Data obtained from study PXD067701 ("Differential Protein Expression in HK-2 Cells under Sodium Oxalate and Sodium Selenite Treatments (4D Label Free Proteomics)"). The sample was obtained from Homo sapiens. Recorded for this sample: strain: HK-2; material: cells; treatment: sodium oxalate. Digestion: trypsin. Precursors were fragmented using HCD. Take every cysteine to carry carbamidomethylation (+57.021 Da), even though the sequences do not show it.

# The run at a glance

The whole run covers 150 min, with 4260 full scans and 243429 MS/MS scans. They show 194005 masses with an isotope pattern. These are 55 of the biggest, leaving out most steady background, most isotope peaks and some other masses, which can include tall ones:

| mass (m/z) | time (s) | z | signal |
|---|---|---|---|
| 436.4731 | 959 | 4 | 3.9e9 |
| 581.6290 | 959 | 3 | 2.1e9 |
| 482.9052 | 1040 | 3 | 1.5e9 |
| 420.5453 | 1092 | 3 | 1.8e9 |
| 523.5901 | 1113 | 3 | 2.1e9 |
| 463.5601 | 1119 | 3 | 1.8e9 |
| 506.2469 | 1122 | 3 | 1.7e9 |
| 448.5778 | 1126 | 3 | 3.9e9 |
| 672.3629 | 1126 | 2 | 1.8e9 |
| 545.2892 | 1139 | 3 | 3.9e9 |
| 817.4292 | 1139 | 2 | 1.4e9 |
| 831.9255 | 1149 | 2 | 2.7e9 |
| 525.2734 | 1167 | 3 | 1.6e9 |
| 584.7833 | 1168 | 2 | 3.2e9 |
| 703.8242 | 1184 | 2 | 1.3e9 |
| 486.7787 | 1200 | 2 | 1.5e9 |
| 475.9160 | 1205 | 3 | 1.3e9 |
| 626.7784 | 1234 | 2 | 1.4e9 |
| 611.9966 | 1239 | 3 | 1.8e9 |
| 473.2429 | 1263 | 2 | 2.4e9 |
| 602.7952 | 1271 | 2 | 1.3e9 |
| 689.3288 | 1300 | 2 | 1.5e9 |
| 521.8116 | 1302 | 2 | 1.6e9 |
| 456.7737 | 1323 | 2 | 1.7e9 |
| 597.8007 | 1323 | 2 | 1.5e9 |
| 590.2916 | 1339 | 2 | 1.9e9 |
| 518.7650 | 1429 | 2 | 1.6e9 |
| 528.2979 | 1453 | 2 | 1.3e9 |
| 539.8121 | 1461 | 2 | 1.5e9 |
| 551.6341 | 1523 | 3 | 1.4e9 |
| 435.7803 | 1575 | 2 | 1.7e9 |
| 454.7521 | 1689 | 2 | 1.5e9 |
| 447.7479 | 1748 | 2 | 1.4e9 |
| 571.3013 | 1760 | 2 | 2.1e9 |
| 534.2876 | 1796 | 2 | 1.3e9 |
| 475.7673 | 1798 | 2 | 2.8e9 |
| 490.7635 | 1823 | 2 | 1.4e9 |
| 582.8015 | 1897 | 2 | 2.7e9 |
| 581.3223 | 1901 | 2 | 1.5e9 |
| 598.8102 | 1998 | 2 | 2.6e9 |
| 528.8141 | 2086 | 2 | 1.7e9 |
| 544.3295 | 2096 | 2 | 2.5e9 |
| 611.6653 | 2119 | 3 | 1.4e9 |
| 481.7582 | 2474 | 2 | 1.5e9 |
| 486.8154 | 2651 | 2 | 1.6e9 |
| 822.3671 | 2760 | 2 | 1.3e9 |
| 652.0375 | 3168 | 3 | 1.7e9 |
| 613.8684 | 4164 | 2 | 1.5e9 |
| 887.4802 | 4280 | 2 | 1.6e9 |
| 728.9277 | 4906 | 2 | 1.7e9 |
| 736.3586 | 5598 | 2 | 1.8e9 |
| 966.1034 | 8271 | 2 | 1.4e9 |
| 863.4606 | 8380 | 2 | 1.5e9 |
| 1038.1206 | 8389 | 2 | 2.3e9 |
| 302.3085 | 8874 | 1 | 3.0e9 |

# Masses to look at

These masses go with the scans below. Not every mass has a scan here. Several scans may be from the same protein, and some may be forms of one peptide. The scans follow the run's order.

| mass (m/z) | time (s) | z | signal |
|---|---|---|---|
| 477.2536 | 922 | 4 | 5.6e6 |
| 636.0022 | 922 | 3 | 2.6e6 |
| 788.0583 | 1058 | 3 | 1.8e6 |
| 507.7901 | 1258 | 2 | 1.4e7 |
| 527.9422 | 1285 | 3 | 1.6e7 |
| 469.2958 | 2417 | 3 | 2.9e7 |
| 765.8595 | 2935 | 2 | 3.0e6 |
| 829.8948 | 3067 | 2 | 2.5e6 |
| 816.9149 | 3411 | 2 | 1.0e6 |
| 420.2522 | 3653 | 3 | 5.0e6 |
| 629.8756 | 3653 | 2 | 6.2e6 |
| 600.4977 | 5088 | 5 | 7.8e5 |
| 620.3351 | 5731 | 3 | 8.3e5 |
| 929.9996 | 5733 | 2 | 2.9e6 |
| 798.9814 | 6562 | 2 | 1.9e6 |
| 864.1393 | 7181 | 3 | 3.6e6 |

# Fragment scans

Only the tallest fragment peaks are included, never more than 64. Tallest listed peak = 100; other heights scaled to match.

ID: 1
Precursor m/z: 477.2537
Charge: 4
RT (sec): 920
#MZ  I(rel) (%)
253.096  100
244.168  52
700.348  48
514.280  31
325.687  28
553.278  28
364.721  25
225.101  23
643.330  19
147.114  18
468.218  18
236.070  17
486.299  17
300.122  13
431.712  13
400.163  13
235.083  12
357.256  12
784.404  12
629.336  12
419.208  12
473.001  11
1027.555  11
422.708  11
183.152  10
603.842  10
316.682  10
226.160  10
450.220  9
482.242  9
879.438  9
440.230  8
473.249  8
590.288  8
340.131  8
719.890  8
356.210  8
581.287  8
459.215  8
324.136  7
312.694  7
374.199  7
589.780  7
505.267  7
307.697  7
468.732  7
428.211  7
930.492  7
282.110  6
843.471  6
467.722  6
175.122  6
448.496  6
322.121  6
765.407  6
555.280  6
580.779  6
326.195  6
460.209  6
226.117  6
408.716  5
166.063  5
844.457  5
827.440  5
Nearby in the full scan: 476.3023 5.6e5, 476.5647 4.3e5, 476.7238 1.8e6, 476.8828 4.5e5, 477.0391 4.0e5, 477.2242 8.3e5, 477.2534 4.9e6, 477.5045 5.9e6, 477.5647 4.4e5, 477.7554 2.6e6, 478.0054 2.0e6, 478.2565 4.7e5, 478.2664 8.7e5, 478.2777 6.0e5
Best candidate: DHSKPISNPSDNKELPK
Certainty: very strong, 99%
Alternatives: n/a
Source protein: Trans-Golgi network integral membrane protein 2 (TGOLN2, O43493)
Identified fragments: 253.096 is b2 | 244.168 is y2 | 514.280 is y9^2 | 364.721 is y6^2 | 225.101 is a2 | 147.114 is y1 | 468.218 is b4 | 486.299 is y4 | 300.122 is internal PSD | 431.712 is b8-NH3^2 | 235.083 is b2-H2O | 357.256 is y3 | 473.001 is precursor-NH3^4 | 1027.555 is y9 | 450.220 is b4-H2O | 879.438 is b8 | 440.230 is b8^2 | 473.249 is precursor-NH3^4+i | 340.131 is b3 | 719.890 is y13^2 | 356.210 is y6-NH3^2 | 374.199 is b7-H2O^2 | 589.780 is b11^2 | 505.267 is y9-H2O^2 | 307.697 is y5^2 | 930.492 is y8 | 282.110 is internal PSD-H2O | 843.471 is y7 | 448.496 is y16^4 | 322.121 is b3-H2O | 765.407 is b7 | 580.779 is b11-H2O^2 | 827.440 is y15^2

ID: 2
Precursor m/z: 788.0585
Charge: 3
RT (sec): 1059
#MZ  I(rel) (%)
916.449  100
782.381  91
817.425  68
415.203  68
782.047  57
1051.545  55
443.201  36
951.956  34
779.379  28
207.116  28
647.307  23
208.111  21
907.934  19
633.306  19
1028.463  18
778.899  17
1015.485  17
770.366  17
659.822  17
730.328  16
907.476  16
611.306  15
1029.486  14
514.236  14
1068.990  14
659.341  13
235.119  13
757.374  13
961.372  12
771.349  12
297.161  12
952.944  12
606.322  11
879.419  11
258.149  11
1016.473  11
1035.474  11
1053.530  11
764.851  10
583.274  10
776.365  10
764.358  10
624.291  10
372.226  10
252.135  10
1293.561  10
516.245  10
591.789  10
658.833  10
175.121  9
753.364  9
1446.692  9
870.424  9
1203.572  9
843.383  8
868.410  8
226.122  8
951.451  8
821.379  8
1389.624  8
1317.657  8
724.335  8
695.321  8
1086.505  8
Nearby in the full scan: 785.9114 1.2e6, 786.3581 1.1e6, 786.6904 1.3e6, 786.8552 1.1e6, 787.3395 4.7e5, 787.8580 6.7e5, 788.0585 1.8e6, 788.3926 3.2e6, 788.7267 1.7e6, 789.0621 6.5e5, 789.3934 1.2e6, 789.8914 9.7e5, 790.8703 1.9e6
Best candidate: QPAYAPTTTDHQPHPNYPAQK
Certainty: strong, 90%
Alternatives: n/a
Source protein: Isoform 8 of MYND-type zinc finger-containing chromatin reader ZMYND8 (ZMYND8, Q9ULU4-8) (or a close relative)
Identified fragments: 916.449 is y16^2 | 782.381 is precursor-NH3^3 | 817.425 is y7 | 782.047 is precursor-H2O^3 | 1051.545 is y9 | 443.201 is b4-NH3 | 951.956 is y17^2 | 647.307 is b12-H2O^2 | 208.111 is b2-H2O | 907.934 is y16-NH3^2 | 1028.463 is b10-H2O | 514.236 is b5-NH3 | 1068.990 is y19^2 | 235.119 is internal PH | 297.161 is b3 | 606.322 is y5 | 258.149 is y2-NH3 | 1035.474 is b19-H2O^2 | 764.851 is b14-NH3^2 | 583.274 is b11-H2O^2 | 764.358 is b14-H2O^2 | 1293.561 is b12-H2O | 658.833 is y11^2 | 226.122 is b2 | 951.451 is b17-H2O^2

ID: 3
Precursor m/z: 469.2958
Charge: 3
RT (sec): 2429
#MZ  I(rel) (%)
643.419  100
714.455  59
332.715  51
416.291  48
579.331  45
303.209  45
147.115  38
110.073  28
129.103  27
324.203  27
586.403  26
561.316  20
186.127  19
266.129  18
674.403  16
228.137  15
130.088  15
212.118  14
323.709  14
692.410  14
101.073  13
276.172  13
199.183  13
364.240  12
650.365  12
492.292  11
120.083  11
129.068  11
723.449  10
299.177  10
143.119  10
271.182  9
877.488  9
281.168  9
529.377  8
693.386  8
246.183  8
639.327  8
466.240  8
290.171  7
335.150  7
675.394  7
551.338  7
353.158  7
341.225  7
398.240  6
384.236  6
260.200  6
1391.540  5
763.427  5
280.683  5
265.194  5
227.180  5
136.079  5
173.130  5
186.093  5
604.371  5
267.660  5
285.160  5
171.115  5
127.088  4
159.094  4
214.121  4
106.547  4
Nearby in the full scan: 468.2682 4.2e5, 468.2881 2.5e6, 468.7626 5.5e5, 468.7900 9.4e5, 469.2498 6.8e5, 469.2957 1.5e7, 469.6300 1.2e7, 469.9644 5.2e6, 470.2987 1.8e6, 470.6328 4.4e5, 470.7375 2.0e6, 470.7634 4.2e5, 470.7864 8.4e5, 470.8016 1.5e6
Best candidate: LIHQSLAGGIIGVK
Certainty: very strong, 99%
Alternatives: n/a
Source protein: Heterogeneous nuclear ribonucleoprotein K (HNRNPK, P61978)
Identified fragments: 643.419 is y7 | 714.455 is y8 | 416.291 is y4 | 579.331 is b5 | 303.209 is y3 | 147.115 is y1 | 110.073 is immonium H | 129.103 is y1-H2O | 586.403 is y6 | 561.316 is b5-H2O | 266.129 is internal HQ | 674.403 is b6-H2O | 228.137 is internal GGI | 130.088 is y1-NH3 | 692.410 is b6 | 101.073 is immonium Q | 199.183 is a2 | 364.240 is b3 | 492.292 is b4 | 129.068 is internal AG | 143.119 is internal GI-CO | 877.488 is b9 | 281.168 is b5-H2O^2 | 529.377 is y5 | 246.183 is y2 | 290.171 is b5^2 | 335.150 is internal HQS-H2O | 675.394 is b6-NH3 | 551.338 is a5 | 353.158 is internal HQS | 265.194 is y5^2 | 227.180 is b2 | 171.115 is internal GI

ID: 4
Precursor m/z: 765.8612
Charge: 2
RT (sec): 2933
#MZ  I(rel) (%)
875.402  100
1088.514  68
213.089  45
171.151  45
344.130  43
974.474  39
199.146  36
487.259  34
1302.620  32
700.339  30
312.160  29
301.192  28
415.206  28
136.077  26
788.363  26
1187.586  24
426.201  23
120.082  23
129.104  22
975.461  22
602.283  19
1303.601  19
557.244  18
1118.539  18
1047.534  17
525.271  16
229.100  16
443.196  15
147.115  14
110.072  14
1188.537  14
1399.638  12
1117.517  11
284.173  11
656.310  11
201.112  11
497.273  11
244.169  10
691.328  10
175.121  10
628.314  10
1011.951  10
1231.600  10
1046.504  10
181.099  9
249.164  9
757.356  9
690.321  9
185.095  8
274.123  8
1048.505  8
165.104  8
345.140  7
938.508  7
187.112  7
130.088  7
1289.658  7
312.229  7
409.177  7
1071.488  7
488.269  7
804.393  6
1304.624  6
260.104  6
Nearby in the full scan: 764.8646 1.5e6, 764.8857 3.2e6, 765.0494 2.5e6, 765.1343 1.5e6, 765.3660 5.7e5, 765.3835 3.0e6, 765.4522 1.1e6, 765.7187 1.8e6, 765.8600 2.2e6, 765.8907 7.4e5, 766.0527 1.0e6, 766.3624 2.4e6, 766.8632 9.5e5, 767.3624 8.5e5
Best candidate: MPDVNVSWDGEGPK
Certainty: very strong, 99%
Alternatives: n/a
Source protein: Pyruvate dehydrogenase protein X component, mitochondrial (PDHX, O00330)
Identified fragments: 875.402 is y8 | 1088.514 is y10 | 213.089 is internal PD | 344.130 is b3 | 974.474 is y9 | 487.259 is y5 | 1302.620 is y12 | 700.339 is y13^2 | 312.160 is internal PDV | 301.192 is y3 | 415.206 is a4 | 788.363 is y7 | 1187.586 is y11 | 426.201 is internal PDVN | 129.104 is y1-H2O | 602.283 is y6 | 557.244 is b5 | 525.271 is internal PDVNV | 229.100 is b2 | 443.196 is b4 | 147.115 is y1 | 1399.638 is y13 | 656.310 is b6 | 201.112 is a2 | 244.169 is y2 | 691.328 is y13-H2O^2 | 757.356 is precursor-NH3^2 | 185.095 is internal PD-CO | 274.123 is internal SW | 187.112 is internal VS | 130.088 is y1-NH3 | 1071.488 is y10-NH3

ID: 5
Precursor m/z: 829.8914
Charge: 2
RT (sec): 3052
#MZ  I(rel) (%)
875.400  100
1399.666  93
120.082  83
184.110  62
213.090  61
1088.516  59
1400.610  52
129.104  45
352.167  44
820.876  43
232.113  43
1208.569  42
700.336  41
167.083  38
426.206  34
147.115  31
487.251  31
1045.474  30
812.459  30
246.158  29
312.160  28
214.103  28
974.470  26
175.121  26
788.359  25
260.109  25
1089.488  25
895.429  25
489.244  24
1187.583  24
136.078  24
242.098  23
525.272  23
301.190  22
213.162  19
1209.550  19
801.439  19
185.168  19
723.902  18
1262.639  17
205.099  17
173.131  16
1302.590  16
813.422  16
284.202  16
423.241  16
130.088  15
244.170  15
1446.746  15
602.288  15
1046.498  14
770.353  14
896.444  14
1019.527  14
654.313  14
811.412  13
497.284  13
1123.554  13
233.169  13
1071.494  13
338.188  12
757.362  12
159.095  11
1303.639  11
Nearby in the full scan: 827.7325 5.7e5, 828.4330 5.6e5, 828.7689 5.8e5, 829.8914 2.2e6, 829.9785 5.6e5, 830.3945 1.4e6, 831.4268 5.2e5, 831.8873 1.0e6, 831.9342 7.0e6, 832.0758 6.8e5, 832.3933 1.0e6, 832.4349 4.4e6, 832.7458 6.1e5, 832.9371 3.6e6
Against scan 4, this peptide measures about 128.06 Da heavier. Recurring here: that scan's y6, y7, y8, y9, y10, y11, y13 and y13^2.
Best candidate: QMPDVNVSWDGEGPK
Certainty: very strong, 99%
Alternatives: n/a
Source protein: Pyruvate dehydrogenase protein X component, mitochondrial (PDHX, O00330)
Identified fragments: 875.400 is y8 | 1399.666 is y13 | 1088.516 is y10 | 129.104 is y1-H2O | 820.876 is precursor-H2O^2 | 232.113 is a2 | 700.336 is y13^2 | 426.206 is internal PDVN | 147.115 is y1 | 487.251 is y5 | 312.160 is internal PDV | 974.470 is y9 | 788.359 is y7 | 260.109 is b2 | 1187.583 is y11 | 242.098 is b2-H2O | 525.272 is internal PDVNV | 301.190 is y3 | 1302.590 is y12 | 130.088 is y1-NH3 | 244.170 is y2 | 602.288 is y6 | 770.353 is y7-H2O | 1071.494 is y10-NH3 | 159.095 is immonium W

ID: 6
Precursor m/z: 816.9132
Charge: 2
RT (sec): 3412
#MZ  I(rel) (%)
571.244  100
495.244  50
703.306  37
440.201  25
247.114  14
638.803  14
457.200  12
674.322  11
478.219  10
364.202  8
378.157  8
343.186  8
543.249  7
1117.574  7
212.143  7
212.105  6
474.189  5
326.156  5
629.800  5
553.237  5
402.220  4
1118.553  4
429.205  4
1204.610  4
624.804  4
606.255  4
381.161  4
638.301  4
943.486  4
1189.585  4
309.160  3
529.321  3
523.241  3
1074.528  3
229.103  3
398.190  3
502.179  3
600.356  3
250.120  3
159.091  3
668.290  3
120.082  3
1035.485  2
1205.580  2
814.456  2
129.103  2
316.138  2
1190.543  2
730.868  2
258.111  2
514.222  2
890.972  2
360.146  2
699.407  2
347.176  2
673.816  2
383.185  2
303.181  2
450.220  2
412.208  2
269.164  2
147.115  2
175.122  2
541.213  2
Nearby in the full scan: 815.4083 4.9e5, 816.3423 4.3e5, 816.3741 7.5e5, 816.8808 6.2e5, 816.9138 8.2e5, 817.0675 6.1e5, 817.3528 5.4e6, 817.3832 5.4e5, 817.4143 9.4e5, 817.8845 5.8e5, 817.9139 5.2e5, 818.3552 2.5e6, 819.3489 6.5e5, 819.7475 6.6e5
Best candidate: MPSLSPTMEEGNIVK
Certainty: very weak, 35%
Alternatives: n/a
Source protein: Pyruvate dehydrogenase protein X component, mitochondrial (PDHX, O00330), if the peptide is right
Identified fragments: 1117.574 is y10 | 1204.610 is y11 | 229.103 is b2 | 129.103 is y1-H2O | 316.138 is b3 | 147.115 is y1

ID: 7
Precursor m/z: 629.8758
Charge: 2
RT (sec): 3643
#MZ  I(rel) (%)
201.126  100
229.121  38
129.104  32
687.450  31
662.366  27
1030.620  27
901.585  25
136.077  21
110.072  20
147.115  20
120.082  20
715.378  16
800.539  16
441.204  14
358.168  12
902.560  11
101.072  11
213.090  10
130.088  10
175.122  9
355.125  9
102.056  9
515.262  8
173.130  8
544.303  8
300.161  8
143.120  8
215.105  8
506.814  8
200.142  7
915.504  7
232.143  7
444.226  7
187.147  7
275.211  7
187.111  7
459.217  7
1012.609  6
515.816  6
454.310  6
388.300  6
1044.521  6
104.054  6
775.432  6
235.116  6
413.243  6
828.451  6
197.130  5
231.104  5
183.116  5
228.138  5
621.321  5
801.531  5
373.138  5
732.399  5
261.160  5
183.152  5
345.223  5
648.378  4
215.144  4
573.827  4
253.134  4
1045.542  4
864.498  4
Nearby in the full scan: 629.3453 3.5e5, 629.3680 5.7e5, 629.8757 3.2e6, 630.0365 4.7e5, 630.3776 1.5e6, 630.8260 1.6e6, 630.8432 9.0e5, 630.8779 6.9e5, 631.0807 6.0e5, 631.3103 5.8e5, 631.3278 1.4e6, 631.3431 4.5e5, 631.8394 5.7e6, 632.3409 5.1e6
Best candidate: DIETIGEILKK
Certainty: very strong, 99%
Alternatives: n/a
Source protein: Heterogeneous nuclear ribonucleoprotein K (HNRNPK, P61978)
Identified fragments: 201.126 is a2 | 229.121 is b2 | 129.104 is y1-H2O | 687.450 is y6 | 1030.620 is y9 | 901.585 is y8 | 147.115 is y1 | 800.539 is y7 | 441.204 is b4-H2O | 358.168 is b3 | 130.088 is y1-NH3 | 102.056 is immonium E | 300.161 is internal IGE | 506.814 is y9-H2O^2 | 275.211 is y2 | 459.217 is b4 | 1012.609 is y9-H2O | 515.816 is y9^2 | 388.300 is y3 | 413.243 is internal IGEI

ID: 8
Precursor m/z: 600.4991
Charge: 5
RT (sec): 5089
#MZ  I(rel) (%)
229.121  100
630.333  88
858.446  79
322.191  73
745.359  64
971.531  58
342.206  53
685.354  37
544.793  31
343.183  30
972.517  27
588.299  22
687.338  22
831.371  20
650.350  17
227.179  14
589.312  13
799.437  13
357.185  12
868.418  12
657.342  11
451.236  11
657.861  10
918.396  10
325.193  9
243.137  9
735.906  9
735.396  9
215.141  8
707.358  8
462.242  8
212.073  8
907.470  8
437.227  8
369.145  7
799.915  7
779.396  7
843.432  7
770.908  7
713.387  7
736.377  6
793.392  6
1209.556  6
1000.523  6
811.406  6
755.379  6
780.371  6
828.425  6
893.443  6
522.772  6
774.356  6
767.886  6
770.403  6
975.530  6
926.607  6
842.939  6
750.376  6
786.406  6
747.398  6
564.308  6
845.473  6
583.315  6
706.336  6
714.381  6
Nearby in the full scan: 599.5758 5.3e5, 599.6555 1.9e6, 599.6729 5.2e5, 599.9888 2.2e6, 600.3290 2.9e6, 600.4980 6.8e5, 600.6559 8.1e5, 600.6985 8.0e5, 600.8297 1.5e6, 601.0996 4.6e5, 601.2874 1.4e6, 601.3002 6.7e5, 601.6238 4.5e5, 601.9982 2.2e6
Best candidate: unidentified

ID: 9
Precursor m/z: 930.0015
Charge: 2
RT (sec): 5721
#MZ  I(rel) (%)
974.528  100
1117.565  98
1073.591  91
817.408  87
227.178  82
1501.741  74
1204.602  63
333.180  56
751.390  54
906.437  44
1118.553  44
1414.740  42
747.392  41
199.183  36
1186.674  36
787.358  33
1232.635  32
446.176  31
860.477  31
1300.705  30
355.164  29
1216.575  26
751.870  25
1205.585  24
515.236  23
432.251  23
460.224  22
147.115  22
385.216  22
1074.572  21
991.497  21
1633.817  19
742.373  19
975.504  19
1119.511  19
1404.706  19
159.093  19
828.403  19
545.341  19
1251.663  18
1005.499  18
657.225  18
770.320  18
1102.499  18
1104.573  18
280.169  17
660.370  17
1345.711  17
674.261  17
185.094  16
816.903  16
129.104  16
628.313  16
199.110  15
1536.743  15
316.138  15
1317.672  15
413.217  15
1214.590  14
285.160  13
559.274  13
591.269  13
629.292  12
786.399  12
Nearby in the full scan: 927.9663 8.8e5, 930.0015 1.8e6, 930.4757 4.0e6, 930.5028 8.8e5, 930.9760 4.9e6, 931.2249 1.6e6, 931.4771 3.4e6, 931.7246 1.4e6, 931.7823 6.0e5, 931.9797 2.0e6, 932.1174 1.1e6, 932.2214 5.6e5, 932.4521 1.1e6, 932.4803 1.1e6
Best candidate: ILMPSLSPTMEEGNIVK
Certainty: very strong, 99%
Alternatives: n/a
Source protein: Pyruvate dehydrogenase protein X component, mitochondrial (PDHX, O00330)
Identified fragments: 1117.565 is y10 | 227.178 is b2 | 1501.741 is y14 | 1204.602 is y11 | 751.390 is y14^2 | 199.183 is a2 | 460.224 is y8^2 | 147.115 is y1 | 742.373 is y14-H2O^2 | 1404.706 is y13 | 816.903 is y15^2 | 129.104 is y1-H2O | 1317.672 is y12 | 559.274 is y10^2

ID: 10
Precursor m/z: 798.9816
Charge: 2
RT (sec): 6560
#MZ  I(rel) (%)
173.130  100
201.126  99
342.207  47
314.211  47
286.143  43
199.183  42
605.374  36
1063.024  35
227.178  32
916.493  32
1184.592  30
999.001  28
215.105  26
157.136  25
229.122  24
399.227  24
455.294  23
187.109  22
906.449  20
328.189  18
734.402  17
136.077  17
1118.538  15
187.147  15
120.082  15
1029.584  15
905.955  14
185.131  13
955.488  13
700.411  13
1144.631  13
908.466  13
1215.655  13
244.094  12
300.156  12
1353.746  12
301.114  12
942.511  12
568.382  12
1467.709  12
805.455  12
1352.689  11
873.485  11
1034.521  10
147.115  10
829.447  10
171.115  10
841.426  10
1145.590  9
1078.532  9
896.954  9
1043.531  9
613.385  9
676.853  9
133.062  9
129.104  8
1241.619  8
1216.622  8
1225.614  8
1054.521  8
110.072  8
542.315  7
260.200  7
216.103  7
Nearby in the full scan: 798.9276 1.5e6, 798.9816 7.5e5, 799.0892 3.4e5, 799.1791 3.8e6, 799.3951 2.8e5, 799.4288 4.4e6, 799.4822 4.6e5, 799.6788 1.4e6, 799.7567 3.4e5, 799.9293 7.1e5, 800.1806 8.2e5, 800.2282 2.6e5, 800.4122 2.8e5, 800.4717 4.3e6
Best candidate: IILDLISESPIK[Carbamyl]GR
Certainty: moderate, 70%
Alternatives: n/a
Source protein: Heterogeneous nuclear ribonucleoprotein K (HNRNPK, P61978), if the peptide is right
Identified fragments: 199.183 is a2 | 227.178 is b2 | 916.493 is y8 | 455.294 is b4 | 1029.584 is y9 | 700.411 is y6 | 1353.746 is y12-NH3 | 568.382 is b5 | 829.447 is y7 | 613.385 is y5

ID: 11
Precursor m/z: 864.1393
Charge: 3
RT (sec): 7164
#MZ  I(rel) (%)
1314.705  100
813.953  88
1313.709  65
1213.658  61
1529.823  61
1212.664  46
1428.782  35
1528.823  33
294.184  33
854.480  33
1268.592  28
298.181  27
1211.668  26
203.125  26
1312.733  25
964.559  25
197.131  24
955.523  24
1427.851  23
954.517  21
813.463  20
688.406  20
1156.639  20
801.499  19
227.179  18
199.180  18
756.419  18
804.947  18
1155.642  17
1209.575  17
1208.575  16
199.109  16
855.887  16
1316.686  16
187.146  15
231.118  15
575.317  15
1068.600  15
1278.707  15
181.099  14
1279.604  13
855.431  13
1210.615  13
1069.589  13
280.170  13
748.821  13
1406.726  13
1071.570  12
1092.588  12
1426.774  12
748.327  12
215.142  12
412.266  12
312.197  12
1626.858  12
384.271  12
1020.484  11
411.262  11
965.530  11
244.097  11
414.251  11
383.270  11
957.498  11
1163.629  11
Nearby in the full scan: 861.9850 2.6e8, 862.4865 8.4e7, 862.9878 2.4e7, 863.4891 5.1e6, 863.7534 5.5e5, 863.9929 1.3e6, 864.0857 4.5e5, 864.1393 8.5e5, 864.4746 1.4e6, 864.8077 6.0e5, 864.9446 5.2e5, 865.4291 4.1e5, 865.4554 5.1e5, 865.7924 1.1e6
Best candidate: IITITGTQDQIQN[Deamidated]AQYLLQNSVK
Certainty: weak, 45%
Alternatives: IITITGTQDQIQ[Deamidated]NAQYLLQNSVK [very weak, 10%]; IITITGTQDQIQNAQ[Deamidated]YLLQNSVK [very weak, 10%]
The fragments leave the site open.
Source protein: Heterogeneous nuclear ribonucleoprotein K (HNRNPK, P61978), if the peptide is right
Identified fragments for the leading candidate: 1312.733 is b12 | 964.559 is y8 | 688.406 is y6 | 801.499 is y7 | 227.179 is b2 | 199.180 is a2 | 575.317 is y5 | 1406.726 is y12 | 1071.570 is b10 | 1092.588 is y9 | 1626.858 is b15 | 1163.629 is y10

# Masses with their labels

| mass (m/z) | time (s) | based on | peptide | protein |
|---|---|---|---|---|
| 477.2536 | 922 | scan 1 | DHSKPISNPSDNKELPK | TGOLN2 |
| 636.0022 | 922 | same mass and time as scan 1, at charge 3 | DHSKPISNPSDNKELPK | TGOLN2 |
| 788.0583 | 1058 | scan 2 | QPAYAPTTTDHQPHPNYPAQK | ZMYND8 (or a close relative) |
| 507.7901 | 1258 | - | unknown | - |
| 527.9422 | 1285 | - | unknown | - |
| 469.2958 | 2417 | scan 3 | LIHQSLAGGIIGVK | HNRNPK |
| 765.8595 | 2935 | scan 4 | MPDVNVSWDGEGPK | PDHX |
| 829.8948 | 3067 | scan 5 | QMPDVNVSWDGEGPK | PDHX |
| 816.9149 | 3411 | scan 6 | MPSLSPTMEEGNIVK (only a guess) | PDHX, if the peptide is right |
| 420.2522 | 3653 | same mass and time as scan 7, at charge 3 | DIETIGEILKK | HNRNPK |
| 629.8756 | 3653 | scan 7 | DIETIGEILKK | HNRNPK |
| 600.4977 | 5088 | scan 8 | unknown | - |
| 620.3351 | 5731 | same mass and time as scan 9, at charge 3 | ILMPSLSPTMEEGNIVK | PDHX |
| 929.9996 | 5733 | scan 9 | ILMPSLSPTMEEGNIVK | PDHX |
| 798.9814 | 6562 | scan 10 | IILDLISESPIK[Carbamyl]GR (uncertain) | HNRNPK, if the peptide is right |
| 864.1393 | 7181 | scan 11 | IITITGTQDQIQN[Deamidated]AQYLLQNSVK (only a guess) | HNRNPK, if the peptide is right |

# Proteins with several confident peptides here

- Scans 3 and 7: 2 peptides of Heterogeneous nuclear ribonucleoprotein K (HNRNPK, P61978). These scans cover residues 93-103 and 150-163 of its 463 residues. Scans 10 and 11 may belong here too.
- Scans 4, 5 and 9: 3 peptides of Pyruvate dehydrogenase protein X component, mitochondrial (PDHX, O00330). These scans cover residues 59-75 and 342-356 of its 501 residues. Scan 6 may belong here too.